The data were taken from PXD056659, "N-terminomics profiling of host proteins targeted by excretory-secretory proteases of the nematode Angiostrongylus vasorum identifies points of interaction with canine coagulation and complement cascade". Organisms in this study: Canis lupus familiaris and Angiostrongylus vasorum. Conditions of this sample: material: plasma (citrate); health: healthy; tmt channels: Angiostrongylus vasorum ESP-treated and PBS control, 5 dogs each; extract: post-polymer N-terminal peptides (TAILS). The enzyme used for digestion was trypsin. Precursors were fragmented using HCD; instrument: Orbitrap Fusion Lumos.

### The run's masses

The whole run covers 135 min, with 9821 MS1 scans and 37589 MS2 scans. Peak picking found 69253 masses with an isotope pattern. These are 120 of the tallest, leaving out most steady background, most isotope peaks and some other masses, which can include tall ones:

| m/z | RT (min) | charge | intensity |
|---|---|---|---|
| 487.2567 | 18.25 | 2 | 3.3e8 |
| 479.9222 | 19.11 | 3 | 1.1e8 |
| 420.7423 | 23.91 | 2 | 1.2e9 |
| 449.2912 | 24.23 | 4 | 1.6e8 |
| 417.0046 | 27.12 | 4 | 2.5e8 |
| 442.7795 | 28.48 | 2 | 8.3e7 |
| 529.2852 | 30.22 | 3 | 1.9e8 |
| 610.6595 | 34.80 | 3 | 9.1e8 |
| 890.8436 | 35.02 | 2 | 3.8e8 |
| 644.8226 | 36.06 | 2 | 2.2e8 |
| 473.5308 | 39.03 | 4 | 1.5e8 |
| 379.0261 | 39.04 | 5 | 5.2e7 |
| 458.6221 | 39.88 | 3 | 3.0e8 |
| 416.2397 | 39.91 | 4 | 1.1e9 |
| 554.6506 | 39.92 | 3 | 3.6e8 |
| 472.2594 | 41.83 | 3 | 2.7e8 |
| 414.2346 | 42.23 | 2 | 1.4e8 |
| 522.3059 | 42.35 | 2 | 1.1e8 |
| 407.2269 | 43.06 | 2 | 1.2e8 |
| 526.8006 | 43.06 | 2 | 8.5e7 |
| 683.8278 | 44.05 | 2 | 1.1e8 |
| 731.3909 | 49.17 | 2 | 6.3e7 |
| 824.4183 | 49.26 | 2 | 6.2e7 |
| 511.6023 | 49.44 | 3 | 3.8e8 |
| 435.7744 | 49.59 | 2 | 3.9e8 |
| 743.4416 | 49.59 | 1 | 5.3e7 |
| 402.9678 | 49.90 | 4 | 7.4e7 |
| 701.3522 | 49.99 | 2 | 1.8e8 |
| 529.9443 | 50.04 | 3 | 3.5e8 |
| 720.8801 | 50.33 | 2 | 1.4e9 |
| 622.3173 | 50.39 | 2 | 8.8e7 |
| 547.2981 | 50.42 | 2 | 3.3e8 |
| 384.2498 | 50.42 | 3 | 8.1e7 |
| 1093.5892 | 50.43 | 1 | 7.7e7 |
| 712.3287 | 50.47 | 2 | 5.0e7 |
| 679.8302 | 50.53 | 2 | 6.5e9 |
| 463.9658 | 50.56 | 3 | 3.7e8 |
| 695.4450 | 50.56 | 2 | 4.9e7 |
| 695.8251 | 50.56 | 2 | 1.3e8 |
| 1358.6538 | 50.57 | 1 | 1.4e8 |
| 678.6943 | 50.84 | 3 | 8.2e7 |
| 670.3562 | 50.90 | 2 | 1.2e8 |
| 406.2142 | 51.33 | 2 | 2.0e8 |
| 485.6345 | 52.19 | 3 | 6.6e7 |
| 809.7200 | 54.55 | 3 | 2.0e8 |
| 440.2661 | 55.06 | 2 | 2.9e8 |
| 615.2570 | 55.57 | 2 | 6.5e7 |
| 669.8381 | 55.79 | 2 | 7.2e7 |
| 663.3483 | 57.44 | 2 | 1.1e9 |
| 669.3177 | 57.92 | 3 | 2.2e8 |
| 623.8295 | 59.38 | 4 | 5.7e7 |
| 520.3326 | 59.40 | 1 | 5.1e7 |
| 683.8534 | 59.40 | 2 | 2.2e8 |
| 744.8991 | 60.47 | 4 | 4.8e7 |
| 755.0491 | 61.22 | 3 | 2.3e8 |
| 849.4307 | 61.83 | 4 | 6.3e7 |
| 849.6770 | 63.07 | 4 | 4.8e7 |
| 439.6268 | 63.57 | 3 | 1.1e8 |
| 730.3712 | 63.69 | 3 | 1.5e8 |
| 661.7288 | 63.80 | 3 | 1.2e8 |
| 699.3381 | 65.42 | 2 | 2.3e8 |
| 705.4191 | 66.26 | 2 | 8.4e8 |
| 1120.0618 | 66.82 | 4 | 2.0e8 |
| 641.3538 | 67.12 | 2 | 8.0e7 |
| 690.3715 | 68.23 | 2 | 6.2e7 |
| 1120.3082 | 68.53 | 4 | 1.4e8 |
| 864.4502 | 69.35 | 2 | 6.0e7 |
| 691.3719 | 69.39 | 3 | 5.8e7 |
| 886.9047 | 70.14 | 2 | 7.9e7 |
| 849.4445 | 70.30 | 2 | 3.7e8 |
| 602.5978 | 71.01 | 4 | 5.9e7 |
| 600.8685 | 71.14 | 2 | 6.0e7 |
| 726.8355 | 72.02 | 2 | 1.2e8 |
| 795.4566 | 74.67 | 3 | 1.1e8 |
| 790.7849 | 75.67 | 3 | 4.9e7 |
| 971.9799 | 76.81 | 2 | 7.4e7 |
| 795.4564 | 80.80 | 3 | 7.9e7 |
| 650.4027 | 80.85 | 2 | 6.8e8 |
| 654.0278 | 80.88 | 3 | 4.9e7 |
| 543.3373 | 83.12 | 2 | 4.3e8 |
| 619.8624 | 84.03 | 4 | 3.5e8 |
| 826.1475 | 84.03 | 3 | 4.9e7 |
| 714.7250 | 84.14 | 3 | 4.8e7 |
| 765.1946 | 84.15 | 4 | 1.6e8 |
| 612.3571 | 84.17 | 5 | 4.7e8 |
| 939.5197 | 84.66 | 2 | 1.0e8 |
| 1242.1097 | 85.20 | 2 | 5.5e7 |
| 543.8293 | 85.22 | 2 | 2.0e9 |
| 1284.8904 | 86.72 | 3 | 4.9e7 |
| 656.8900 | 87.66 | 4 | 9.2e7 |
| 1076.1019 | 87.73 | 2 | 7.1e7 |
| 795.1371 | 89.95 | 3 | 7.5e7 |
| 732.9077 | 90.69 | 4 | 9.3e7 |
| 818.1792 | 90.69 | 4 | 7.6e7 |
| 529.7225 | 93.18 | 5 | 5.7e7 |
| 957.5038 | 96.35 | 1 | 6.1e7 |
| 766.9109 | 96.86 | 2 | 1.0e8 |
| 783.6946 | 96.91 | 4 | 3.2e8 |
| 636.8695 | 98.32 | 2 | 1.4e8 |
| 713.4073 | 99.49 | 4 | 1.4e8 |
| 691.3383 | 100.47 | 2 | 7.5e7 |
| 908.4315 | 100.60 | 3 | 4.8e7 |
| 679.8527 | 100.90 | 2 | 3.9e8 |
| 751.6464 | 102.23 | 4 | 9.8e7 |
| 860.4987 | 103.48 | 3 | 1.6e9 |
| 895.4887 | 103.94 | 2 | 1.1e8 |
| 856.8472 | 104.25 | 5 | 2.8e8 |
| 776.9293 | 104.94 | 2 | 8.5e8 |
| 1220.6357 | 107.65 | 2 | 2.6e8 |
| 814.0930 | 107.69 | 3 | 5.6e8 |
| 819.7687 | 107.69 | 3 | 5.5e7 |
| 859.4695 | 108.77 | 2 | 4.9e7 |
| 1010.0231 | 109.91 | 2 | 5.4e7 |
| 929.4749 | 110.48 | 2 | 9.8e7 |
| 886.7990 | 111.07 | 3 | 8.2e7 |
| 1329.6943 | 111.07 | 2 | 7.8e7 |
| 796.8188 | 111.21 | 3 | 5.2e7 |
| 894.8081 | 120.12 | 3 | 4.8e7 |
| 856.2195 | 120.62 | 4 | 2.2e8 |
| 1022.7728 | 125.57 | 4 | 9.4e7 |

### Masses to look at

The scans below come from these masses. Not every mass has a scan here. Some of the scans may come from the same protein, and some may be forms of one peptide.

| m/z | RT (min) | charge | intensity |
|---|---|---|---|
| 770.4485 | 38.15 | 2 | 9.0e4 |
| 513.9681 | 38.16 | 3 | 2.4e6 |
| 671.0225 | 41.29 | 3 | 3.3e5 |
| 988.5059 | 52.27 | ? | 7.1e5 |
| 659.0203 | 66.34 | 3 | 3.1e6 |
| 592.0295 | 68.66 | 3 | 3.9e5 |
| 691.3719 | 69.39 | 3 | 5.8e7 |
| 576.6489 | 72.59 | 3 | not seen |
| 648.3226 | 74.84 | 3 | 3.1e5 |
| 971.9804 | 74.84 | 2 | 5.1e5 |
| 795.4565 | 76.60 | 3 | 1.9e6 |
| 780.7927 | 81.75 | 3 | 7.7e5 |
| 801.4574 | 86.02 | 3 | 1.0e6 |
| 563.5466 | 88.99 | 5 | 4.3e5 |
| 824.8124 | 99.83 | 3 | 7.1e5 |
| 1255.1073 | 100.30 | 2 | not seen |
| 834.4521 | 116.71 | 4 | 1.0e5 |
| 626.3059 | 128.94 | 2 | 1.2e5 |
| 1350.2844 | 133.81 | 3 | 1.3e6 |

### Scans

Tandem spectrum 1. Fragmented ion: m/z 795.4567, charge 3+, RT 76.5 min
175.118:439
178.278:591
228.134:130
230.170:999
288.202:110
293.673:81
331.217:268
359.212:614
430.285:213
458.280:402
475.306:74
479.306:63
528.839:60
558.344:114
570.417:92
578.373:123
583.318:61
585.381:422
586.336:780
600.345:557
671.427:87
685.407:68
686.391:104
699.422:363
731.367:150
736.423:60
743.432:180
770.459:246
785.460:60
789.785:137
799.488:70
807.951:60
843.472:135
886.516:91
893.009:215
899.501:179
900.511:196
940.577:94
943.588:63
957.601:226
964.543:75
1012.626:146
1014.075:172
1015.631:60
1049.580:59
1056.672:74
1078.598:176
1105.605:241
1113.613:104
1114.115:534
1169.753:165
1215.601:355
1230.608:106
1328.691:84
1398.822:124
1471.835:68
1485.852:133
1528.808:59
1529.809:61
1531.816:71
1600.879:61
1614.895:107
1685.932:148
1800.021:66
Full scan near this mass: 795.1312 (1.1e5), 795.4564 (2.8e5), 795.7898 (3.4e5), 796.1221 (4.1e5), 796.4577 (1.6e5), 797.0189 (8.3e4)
Peptide candidates:
  (tmt)-EVQLAESGGDLVK(tmt)PAGSLR 75%
Identified fragments: 175.118 is y1 | 228.134 is internal VQ | 230.170 is cleaved tag | 288.202 is y2 | 331.217 is a1 | 359.212 is b1 | 430.285 is a2 | 458.280 is b2 | 479.306 is y7 2+ | 528.839 is y8 2+ | 558.344 is a3 | 570.417 is internal LVK(tmt) | 583.318 is y6-NH3 | 585.381 is y9 2+ | 586.336 is b3 | 600.345 is y6 | 671.427 is a4 | 699.422 is b4 | 743.432 is y13 2+ | 770.459 is b5 | 789.785 is parent-NH3 3+ | 807.951 is y14 2+ | 843.472 is y15 2+ | 893.009 is b13 2+ | 899.501 is b6 | 900.511 is b6 iso1 | 940.577 is y7-NH3 | 957.601 is y7 | 1056.672 is y8 | 1169.753 is y9 | 1215.601 is b10 | 1328.691 is b11 | 1398.822 is y12 | 1485.852 is y13 | 1614.895 is y14 | 1685.932 is y15

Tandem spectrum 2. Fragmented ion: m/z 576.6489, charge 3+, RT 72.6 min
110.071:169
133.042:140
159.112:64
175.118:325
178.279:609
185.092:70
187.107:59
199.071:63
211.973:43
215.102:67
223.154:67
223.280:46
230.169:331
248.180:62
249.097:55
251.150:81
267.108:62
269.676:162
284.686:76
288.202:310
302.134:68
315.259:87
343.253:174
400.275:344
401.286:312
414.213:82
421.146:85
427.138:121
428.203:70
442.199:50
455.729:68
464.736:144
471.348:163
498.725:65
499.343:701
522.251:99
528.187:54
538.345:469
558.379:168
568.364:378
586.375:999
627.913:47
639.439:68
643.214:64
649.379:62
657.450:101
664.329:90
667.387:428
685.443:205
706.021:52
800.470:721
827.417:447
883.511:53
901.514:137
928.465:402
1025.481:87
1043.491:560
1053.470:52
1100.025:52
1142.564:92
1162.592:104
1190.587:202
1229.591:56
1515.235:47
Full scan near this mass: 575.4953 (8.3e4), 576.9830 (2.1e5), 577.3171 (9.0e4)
Peptide candidates:
  (tmt)-LGVSVDTC(cam)EHILR 99%
Source protein: Complement component C8 beta chain (C8B, A0A8C0LYP7, Canis lupus)
Identified fragments: 110.071 is imm(H) | 133.042 is imm(C(cam)) | 159.112 is internal VS-CO | 175.118 is y1 | 187.107 is internal VS | 215.102 is internal VD | 223.154 is internal HI-CO | 230.169 is cleaved tag | 249.097 is internal EH-H2O | 251.150 is internal HI | 267.108 is internal EH | 269.676 is y4 2+ | 288.202 is y2 | 302.134 is internal SVD | 315.259 is a1 | 343.253 is b1 | 400.275 is b2 | 401.286 is y3 | 414.213 is y6 2+ | 427.138 is internal C(cam)EH | 455.729 is y7-H2O 2+ | 464.736 is y7 2+ | 471.348 is a3 | 499.343 is b3 | 522.251 is y8 2+ | 528.187 is internal TC(cam)EH | 538.345 is y4 | 558.379 is a4 | 568.364 is b4-H2O | 586.375 is b4 | 649.379 is y5-H2O | 657.450 is a5 | 664.329 is b10 2+ | 667.387 is y5 | 685.443 is b5 | 800.470 is b6 | 827.417 is y6 | 883.511 is b7-H2O | 901.514 is b7 | 928.465 is y7 | 1025.481 is y8-H2O | 1043.491 is y8 | 1142.564 is y9 | 1162.592 is a9 | 1190.587 is b9 | 1229.591 is y10

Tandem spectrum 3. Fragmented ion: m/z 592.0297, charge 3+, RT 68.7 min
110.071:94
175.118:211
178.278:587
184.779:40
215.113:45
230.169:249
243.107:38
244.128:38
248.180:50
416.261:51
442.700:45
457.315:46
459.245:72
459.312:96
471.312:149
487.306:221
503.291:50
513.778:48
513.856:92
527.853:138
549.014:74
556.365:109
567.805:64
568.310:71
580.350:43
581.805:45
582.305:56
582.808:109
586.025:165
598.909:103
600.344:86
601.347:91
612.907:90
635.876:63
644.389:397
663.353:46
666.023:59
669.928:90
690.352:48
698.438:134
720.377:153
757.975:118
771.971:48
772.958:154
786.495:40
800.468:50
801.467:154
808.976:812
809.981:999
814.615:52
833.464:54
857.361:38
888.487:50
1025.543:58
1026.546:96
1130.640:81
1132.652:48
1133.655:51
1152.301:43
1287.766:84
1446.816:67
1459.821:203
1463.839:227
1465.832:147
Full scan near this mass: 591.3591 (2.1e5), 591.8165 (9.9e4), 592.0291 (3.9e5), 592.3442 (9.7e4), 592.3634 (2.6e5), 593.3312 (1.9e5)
Peptide candidates:
  (ac)-SK(tmt)PK(tmt)IGINGFGR 99%
Source protein: Glyceraldehyde-3-phosphate dehydrogenase (A0A0K0DK12, Angiostrongylus cantonensis)
Identified fragments: 175.118 is y1 | 215.113 is y2-NH3 | 230.169 is cleaved tag | 459.312 is a2 | 471.312 is b4 2+ | 487.306 is b2 | 527.853 is b5 2+ | 549.014 is y11 3+ | 556.365 is b6 2+ | 586.025 is parent-H2O 3+ | 612.907 is b7 2+ | 635.876 is y10-NH3 2+ | 644.389 is y10 2+ | 663.353 is y6 | 669.928 is b8 2+ | 698.438 is b9 2+ | 720.377 is y7 | 771.971 is b10 2+ | 833.464 is y8 | 1287.766 is y10

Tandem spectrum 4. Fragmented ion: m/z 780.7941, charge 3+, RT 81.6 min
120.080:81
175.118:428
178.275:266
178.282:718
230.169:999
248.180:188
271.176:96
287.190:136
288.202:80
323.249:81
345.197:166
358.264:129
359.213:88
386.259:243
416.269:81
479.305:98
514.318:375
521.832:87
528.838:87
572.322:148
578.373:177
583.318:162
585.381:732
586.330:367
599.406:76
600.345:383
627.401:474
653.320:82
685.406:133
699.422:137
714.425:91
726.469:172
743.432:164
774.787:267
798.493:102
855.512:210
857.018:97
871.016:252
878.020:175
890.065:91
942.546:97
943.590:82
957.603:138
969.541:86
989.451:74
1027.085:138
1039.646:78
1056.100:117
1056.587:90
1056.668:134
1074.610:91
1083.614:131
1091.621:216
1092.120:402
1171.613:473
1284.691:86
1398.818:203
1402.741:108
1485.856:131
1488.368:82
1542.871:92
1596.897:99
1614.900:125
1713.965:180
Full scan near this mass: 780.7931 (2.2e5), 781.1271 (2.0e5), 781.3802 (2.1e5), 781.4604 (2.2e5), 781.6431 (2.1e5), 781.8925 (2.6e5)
Peptide candidates:
  (tmt)-EVQLVGSGGDLVK(tmt)PAGSLR 75%
Identified fragments: 175.118 is y1 | 230.169 is cleaved tag | 271.176 is y2-NH3 | 288.202 is y2 | 359.213 is b1 | 479.305 is y7 2+ | 528.838 is y8 2+ | 583.318 is y6-NH3 | 585.381 is y9 2+ | 600.345 is y6 | 699.422 is b4 | 743.432 is y13 2+ | 774.787 is parent-H2O 3+ | 798.493 is b5 | 855.512 is b6 | 871.016 is b13 2+ | 878.020 is y16 2+ | 942.546 is b7 | 957.603 is y7 | 1027.085 is b17 2+ | 1039.646 is y8-NH3 | 1056.587 is b9 | 1056.668 is y8 | 1171.613 is b10 | 1284.691 is b11 | 1398.818 is y12 | 1485.856 is y13 | 1542.871 is y14

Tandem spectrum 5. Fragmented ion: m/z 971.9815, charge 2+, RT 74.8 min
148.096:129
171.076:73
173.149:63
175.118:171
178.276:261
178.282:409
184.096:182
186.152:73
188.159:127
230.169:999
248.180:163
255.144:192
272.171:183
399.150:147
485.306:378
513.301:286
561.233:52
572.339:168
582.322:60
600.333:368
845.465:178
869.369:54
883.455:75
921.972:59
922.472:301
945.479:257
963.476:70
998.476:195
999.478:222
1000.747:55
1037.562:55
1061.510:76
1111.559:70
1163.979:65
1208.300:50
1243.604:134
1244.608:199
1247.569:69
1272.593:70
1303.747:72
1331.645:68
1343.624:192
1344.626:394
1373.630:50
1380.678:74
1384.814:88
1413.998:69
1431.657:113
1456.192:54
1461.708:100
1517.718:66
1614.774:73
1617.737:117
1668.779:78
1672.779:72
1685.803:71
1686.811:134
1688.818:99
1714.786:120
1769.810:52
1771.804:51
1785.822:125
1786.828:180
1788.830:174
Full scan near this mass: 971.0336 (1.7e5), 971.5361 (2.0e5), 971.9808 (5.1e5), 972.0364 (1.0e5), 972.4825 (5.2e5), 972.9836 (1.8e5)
Peptide candidates:
  (tmt)-PWSPGEDIC(cam)TAK(succ)PR 90%
Source protein: Antithrombin-III (A0A8C0M2D1, Canis lupus)
Identified fragments: 175.118 is y1 | 230.169 is cleaved tag | 255.144 is y2-NH3 | 272.171 is y2 | 399.150 is internal PGED | 485.306 is a2 | 513.301 is b2 | 561.233 is internal C(cam)TAK(succ) | 572.339 is a3 | 582.322 is b3-H2O | 600.333 is b3 | 883.455 is b6 | 945.479 is y7 | 998.476 is b7 | 999.478 is b7 iso1 | 1111.559 is b8 | 1343.624 is y11

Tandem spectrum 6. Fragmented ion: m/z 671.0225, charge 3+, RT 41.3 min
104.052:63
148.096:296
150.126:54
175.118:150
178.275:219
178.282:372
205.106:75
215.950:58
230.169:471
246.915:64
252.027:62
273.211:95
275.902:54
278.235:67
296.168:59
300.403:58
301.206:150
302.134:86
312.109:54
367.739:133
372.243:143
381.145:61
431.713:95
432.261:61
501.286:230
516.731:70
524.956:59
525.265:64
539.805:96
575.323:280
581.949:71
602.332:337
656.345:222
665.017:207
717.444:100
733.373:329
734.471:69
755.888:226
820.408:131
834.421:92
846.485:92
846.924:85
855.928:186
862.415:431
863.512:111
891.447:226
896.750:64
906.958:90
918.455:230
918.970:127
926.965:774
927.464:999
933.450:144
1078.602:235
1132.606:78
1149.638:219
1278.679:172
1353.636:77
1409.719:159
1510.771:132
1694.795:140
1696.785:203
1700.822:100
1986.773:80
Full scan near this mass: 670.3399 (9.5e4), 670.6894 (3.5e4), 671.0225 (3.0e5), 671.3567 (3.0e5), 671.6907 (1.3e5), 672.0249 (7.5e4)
Peptide candidates:
  (tmt)-AAETMEASQETK(tmt)TR 99%
Source protein: Hepatic triacylglycerol lipase (LIPC, A0A8C0TWC6, Canis lupus)
Identified fragments: 104.052 is imm(M) | 175.118 is y1 | 230.169 is cleaved tag | 273.211 is a1 | 301.206 is b1 | 302.134 is internal AET | 367.739 is y4 2+ | 372.243 is b2 | 432.261 is y5 2+ | 501.286 is b3 | 539.805 is y7 2+ | 575.323 is y8 2+ | 602.332 is b4 | 665.017 is parent-H2O 3+ | 717.444 is y4-NH3 | 733.373 is b5 | 734.471 is y4 | 755.888 is y11 2+ | 820.408 is y12 2+ | 834.421 is a6 | 846.485 is y5-NH3 | 846.924 is y13-H2O 2+ | 855.928 is y13 2+ | 862.415 is b6 | 863.512 is y5 | 918.970 is b13 2+ | 933.450 is b7 | 1078.602 is y7 | 1132.606 is y8-NH3 | 1149.638 is y8 | 1278.679 is y9 | 1409.719 is y10 | 1510.771 is y11

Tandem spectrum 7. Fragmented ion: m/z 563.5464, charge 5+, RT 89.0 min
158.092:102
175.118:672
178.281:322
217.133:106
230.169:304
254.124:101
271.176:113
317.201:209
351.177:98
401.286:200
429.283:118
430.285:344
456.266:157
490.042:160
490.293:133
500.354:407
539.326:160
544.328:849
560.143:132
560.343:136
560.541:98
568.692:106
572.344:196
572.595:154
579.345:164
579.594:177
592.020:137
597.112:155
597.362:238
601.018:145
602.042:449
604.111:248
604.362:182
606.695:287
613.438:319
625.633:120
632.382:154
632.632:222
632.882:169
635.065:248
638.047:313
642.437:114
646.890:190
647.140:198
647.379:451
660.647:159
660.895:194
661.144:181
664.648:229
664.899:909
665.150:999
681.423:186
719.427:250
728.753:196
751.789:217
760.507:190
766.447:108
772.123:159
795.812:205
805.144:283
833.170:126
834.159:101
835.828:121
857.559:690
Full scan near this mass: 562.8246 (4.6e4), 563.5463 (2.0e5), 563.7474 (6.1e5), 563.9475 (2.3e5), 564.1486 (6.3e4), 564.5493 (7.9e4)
Peptide candidates:
  (tmt)-SLNPNRVTFK(tmt)ANRPFLVLIR 99%
Source protein: Antithrombin-III (A0A8C0M2D1, Canis lupus)
Identified fragments: 158.092 is y1-NH3 | 175.118 is y1 | 230.169 is cleaved tag | 271.176 is y2-NH3 | 317.201 is b1 | 401.286 is y3 | 429.283 is y7 2+ | 430.285 is b2 | 456.266 is b6 2+ | 500.354 is y4 | 539.326 is b10 3+ | 544.328 is b3 | 560.143 is parent-NH3 5+ | 560.343 is parent-NH3 5+ iso1 | 560.541 is parent-NH3 5+ iso2 | 601.018 is b12 3+ | 602.042 is y13 3+ | 613.438 is y5 | 635.065 is y14 3+ | 760.507 is y6 | 772.123 is b16 3+ | 805.144 is b17 3+ | 833.170 is y19 3+ | 857.559 is y7

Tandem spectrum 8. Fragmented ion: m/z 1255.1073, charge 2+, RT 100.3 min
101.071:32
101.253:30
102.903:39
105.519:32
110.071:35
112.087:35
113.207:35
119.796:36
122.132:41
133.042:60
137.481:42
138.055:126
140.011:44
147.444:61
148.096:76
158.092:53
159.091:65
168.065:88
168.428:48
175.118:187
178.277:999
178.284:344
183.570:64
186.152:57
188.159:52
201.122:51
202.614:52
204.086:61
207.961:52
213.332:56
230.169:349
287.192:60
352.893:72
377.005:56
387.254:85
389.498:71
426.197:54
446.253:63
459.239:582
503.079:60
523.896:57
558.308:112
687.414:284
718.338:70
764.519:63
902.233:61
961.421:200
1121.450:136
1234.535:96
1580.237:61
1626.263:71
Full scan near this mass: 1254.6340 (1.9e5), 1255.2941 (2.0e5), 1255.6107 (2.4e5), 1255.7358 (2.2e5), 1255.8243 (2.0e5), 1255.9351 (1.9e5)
Peptide candidates:
  (tmt)-GGDVC(cam)QDC(cam)IQMITDIQTAVR 90%
Source protein: Prosaposin (A0A8C0N508, Canis lupus)
Identified fragments: 101.071 is imm(Q) | 112.087 is imm(R-NH3) | 133.042 is imm(C(cam)) | 158.092 is y1-NH3 | 175.118 is y1 | 230.169 is cleaved tag | 287.192 is b1 | 459.239 is b3 | 558.308 is b4 | 687.414 is y6 | 718.338 is b5 | 961.421 is b7 | 1121.450 is b8 | 1234.535 is b9

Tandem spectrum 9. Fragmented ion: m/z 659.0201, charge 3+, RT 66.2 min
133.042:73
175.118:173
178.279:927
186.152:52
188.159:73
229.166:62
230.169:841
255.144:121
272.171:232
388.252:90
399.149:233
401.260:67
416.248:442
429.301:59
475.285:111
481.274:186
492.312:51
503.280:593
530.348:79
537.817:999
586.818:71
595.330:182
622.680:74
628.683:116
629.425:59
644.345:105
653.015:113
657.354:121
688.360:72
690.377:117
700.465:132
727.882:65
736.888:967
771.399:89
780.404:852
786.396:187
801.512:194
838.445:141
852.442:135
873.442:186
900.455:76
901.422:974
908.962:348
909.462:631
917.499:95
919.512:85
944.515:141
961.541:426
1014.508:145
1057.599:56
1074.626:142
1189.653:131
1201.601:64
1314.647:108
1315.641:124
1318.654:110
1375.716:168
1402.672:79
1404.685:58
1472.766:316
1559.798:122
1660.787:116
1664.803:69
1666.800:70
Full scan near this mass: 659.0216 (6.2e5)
Compared with scan 5, this peptide measures about 32.09 Da heavier. Shared peaks include scan 5's y1 and y2. Shifted by that mass: that scan's y11 to 1375.716 (y10 here).
Peptide candidates:
  (tmt)-WSPGEDIC(cam)TAK(tmt)PR 99%
Source protein: Antithrombin-III (A0A8C0M2D1, Canis lupus)
Identified fragments: 133.042 is imm(C(cam)) | 175.118 is y1 | 230.169 is cleaved tag | 255.144 is y2-NH3 | 272.171 is y2 | 388.252 is a1 | 399.149 is internal PGED | 401.260 is y5 2+ | 416.248 is b1 | 429.301 is internal AK(tmt) | 475.285 is a2 | 481.274 is y6 2+ | 503.280 is b2 | 530.348 is internal TAK(tmt) | 537.817 is y7 2+ | 586.818 is y8-NH3 2+ | 595.330 is y8 2+ | 629.425 is y3 | 653.015 is parent-H2O 3+ | 657.354 is b4 | 688.360 is y10 2+ | 690.377 is internal C(cam)TAK(tmt) | 700.465 is y4 | 727.882 is y11-H2O 2+ | 736.888 is y11 2+ | 771.399 is y12-H2O 2+ | 780.404 is y12 2+ | 786.396 is b5 | 801.512 is y5 | 852.442 is b11 2+ | 901.422 is b6 | 944.515 is y6-NH3 | 961.541 is y6 | 1014.508 is b7 | 1057.599 is y7-NH3 | 1074.626 is y7 | 1189.653 is y8 | 1375.716 is y10 | 1472.766 is y11 | 1559.798 is y12

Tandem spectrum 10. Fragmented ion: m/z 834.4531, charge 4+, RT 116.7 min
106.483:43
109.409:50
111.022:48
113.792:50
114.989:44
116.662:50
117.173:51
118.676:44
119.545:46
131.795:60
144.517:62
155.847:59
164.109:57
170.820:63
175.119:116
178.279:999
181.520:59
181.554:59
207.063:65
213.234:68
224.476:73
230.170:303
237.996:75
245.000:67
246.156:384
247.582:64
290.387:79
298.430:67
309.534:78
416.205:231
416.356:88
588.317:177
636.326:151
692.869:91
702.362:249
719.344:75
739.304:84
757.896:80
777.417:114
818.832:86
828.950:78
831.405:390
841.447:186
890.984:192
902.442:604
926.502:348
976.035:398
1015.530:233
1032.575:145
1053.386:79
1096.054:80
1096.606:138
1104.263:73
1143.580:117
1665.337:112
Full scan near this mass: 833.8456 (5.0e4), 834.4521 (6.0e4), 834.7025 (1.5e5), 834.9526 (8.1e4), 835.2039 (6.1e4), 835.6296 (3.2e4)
Peptide candidates:
  (tmt)-SAAENEALQQLVAVQNK(tmt)AAFLSMTDAR 99%
Source protein: Surfactant protein D (SFTPD, A0A8C0LX87, Canis lupus)
Identified fragments: 175.119 is y1 | 230.170 is cleaved tag | 246.156 is y2 | 588.317 is b4 | 702.362 is b5 | 777.417 is y12 2+ | 831.405 is b6 | 841.447 is y13 2+ | 890.984 is y14 2+ | 902.442 is b7 | 926.502 is y15 2+ | 976.035 is y16 2+ | 1015.530 is b8 | 1032.575 is y17 2+ | 1096.606 is y18 2+ | 1143.580 is b9

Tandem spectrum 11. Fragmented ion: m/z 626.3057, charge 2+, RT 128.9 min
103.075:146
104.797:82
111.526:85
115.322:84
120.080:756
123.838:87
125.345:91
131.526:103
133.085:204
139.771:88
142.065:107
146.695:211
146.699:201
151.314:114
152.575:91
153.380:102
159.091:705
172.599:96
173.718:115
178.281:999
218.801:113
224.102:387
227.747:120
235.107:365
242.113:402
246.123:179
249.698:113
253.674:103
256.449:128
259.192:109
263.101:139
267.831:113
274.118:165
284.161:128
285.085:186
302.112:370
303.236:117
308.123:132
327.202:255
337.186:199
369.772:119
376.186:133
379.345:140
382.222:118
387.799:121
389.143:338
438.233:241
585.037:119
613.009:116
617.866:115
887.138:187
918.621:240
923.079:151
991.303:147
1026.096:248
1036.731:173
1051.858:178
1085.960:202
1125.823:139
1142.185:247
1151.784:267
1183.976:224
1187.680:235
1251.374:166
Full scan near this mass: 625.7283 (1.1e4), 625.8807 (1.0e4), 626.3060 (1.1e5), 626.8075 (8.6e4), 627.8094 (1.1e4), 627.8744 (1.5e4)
Peptide candidates: unidentified

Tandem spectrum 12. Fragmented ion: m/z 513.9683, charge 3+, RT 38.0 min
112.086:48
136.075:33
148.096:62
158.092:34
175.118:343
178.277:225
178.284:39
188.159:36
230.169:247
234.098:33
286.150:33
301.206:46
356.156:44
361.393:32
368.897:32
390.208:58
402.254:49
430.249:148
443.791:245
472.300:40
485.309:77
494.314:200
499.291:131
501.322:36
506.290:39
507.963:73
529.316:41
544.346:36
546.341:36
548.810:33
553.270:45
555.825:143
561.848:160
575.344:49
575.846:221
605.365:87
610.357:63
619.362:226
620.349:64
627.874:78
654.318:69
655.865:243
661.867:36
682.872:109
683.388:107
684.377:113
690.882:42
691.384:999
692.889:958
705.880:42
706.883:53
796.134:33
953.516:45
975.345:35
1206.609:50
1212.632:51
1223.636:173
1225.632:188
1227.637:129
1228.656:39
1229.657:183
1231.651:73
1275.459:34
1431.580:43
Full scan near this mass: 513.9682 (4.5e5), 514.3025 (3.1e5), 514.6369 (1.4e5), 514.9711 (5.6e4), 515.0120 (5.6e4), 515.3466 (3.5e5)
Peptide candidates:
  (tmt)-AEVK(tmt)TYSQR 99%
Source protein: Surfactant protein D (SFTPD, A0A8C0LX87, Canis lupus)
Identified fragments: 112.086 is imm(R-NH3) | 136.075 is imm(Y) | 158.092 is y1-NH3 | 175.118 is y1 | 230.169 is cleaved tag | 286.150 is y2-NH3 | 301.206 is b1 | 390.208 is y3 | 402.254 is a2 | 430.249 is b2 | 443.791 is b4 2+ | 485.309 is b5-H2O 2+ | 494.314 is b5 2+ | 501.322 is a3 | 506.290 is y6 2+ | 507.963 is parent-H2O 3+ | 529.316 is b3 | 553.270 is y4 | 555.825 is y7 2+ | 575.846 is b6 2+ | 610.357 is b7-H2O 2+ | 619.362 is b7 2+ | 620.349 is y8 2+ | 654.318 is y5 | 683.388 is b8 2+

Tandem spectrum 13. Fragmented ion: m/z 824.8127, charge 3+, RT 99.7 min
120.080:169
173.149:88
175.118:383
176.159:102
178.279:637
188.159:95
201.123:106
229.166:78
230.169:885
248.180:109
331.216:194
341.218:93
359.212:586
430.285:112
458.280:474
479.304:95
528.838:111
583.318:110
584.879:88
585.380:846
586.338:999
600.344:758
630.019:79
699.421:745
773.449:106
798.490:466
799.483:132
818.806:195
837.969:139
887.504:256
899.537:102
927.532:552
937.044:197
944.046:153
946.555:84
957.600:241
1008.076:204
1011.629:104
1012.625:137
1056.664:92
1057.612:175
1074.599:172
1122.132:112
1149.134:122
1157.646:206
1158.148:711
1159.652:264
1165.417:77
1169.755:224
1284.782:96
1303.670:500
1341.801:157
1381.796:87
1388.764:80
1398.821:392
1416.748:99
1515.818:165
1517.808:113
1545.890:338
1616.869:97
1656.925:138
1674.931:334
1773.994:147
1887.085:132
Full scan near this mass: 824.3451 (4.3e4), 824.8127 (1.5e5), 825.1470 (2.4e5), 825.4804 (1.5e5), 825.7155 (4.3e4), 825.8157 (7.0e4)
Peptide candidates:
  (tmt)-EVQLVEFGGDLVK(tmt)PAGSLR 75%
Identified fragments: 120.080 is imm(F) | 175.118 is y1 | 201.123 is internal SL | 230.169 is cleaved tag | 331.216 is a1 | 341.218 is internal VQL | 359.212 is b1 | 430.285 is a2 | 458.280 is b2 | 479.304 is y7 2+ | 528.838 is y8 2+ | 583.318 is y6-NH3 | 585.380 is y9 2+ | 586.338 is b3 | 600.344 is y6 | 699.421 is b4 | 773.449 is y13 2+ | 798.490 is b5 | 818.806 is parent-H2O 3+ | 837.969 is y14 2+ | 887.504 is y15 2+ | 899.537 is a6 | 927.532 is b6 | 937.044 is b13 2+ | 944.046 is y16 2+ | 957.600 is y7 | 1008.076 is y17 2+ | 1056.664 is y8 | 1057.612 is y18 2+ | 1074.599 is b7 | 1169.755 is y9 | 1284.782 is y10 | 1303.670 is b10 | 1341.801 is y11 | 1381.796 is y12-NH3 | 1388.764 is a11 | 1398.821 is y12 | 1416.748 is b11 | 1515.818 is b12 | 1545.890 is y13 | 1656.925 is y14-H2O | 1674.931 is y14 | 1773.994 is y15 | 1887.085 is y16

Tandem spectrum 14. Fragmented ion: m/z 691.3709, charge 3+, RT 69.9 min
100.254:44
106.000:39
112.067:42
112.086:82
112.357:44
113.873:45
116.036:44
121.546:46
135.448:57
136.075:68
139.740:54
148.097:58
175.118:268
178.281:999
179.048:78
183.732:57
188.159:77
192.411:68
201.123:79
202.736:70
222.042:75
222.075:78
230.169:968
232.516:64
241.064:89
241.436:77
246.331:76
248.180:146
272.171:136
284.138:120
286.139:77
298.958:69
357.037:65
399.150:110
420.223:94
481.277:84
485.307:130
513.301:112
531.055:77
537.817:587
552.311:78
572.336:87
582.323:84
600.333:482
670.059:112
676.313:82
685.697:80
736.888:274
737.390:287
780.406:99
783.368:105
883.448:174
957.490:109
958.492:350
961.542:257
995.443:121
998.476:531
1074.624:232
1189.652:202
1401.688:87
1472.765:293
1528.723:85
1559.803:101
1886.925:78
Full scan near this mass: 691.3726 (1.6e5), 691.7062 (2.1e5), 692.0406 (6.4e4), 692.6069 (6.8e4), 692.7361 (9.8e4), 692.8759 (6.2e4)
Compared with scan 9, this peptide measures about 97.05 Da heavier. The peaks in common include that scan's y6 2+, y7, y7 2+, y8, y11, y11 2+, y12 and y12 2+. Shifted by that mass: that scan's b1 to 513.301 (b2 here), b2 to 600.333 (b3 here), b5 to 883.448 (b6 here), b6 to 998.476 (b7 here).
Peptide candidates:
  (tmt)-PWSPGEDIC(cam)TAK(tmt)PR 99%
Source protein: Antithrombin-III (A0A8C0M2D1, Canis lupus)
Identified fragments: 112.086 is imm(R-NH3) | 175.118 is y1 | 230.169 is cleaved tag | 272.171 is y2 | 399.150 is internal PGED | 481.277 is y6 2+ | 485.307 is a2 | 513.301 is b2 | 537.817 is y7 2+ | 572.336 is a3 | 582.323 is b3-H2O | 600.333 is b3 | 685.697 is parent-NH3 3+ | 736.888 is y11 2+ | 737.390 is y11 2+ iso1 | 780.406 is y12 2+ | 883.448 is b6 | 961.542 is y6 | 998.476 is b7 | 1074.624 is y7 | 1189.652 is y8 | 1472.765 is y11 | 1559.803 is y12

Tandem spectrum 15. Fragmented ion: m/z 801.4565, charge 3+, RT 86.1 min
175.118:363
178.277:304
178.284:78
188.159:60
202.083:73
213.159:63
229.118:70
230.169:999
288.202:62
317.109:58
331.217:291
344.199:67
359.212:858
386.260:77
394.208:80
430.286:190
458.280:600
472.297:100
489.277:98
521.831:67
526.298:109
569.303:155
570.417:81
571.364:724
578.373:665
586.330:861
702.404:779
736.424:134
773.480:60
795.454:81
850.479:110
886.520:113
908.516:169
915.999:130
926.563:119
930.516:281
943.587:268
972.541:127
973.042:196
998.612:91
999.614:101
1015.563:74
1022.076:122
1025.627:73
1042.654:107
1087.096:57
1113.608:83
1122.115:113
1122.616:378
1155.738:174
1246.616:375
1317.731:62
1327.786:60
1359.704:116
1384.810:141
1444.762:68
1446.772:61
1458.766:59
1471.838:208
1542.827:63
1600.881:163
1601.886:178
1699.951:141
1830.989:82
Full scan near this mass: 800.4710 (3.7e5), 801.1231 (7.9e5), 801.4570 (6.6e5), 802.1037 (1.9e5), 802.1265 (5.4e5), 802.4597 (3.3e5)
Peptide candidates: unassigned

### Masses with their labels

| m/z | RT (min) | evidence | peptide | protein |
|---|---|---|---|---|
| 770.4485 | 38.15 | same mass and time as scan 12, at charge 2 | (tmt)-AEVK(tmt)TYSQR | SFTPD |
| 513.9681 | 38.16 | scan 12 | (tmt)-AEVK(tmt)TYSQR | SFTPD |
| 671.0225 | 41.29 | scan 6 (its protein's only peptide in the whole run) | (tmt)-AAETMEASQETK(tmt)TR | LIPC (rests on one peptide) |
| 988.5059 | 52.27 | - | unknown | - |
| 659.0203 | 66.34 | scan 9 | (tmt)-WSPGEDIC(cam)TAK(tmt)PR | Antithrombin-III (A0A8C0M2D1) |
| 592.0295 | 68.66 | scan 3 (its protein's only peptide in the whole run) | (ac)-SK(tmt)PK(tmt)IGINGFGR | Glyceraldehyde-3-phosphate dehydrogenase (A0A0K0DK12) (rests on one peptide) |
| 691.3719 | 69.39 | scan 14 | (tmt)-PWSPGEDIC(cam)TAK(tmt)PR | Antithrombin-III (A0A8C0M2D1) |
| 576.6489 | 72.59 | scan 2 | (tmt)-LGVSVDTC(cam)EHILR | C8B |
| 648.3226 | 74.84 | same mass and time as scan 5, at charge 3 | (tmt)-PWSPGEDIC(cam)TAK(succ)PR | Antithrombin-III (A0A8C0M2D1) |
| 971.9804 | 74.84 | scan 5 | (tmt)-PWSPGEDIC(cam)TAK(succ)PR | Antithrombin-III (A0A8C0M2D1) |
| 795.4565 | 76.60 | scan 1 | (tmt)-EVQLAESGGDLVK(tmt)PAGSLR (uncertain) | - |
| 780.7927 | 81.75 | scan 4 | (tmt)-EVQLVGSGGDLVK(tmt)PAGSLR (uncertain) | - |
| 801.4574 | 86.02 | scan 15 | unknown | - |
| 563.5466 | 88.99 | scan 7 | (tmt)-SLNPNRVTFK(tmt)ANRPFLVLIR | Antithrombin-III (A0A8C0M2D1) |
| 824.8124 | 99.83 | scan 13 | (tmt)-EVQLVEFGGDLVK(tmt)PAGSLR (uncertain) | - |
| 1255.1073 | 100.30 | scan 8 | (tmt)-GGDVC(cam)QDC(cam)IQMITDIQTAVR | Prosaposin (A0A8C0N508) |
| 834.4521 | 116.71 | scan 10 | (tmt)-SAAENEALQQLVAVQNK(tmt)AAFLSMTDAR | SFTPD |
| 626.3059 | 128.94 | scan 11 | unknown | - |
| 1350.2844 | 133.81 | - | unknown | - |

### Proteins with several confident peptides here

- Scans 5, 7, 9 and 14: 3 peptides of Antithrombin-III (A0A8C0M2D1, Canis lupus). These scans cover residues 1189-1202 and 1583-1602 of its 1621 residues.
- Scans 10 and 12: 2 peptides of Surfactant protein D (SFTPD, A0A8C0LX87, Canis lupus). These scans cover residues 21-29 and 293-319 of its 375 residues.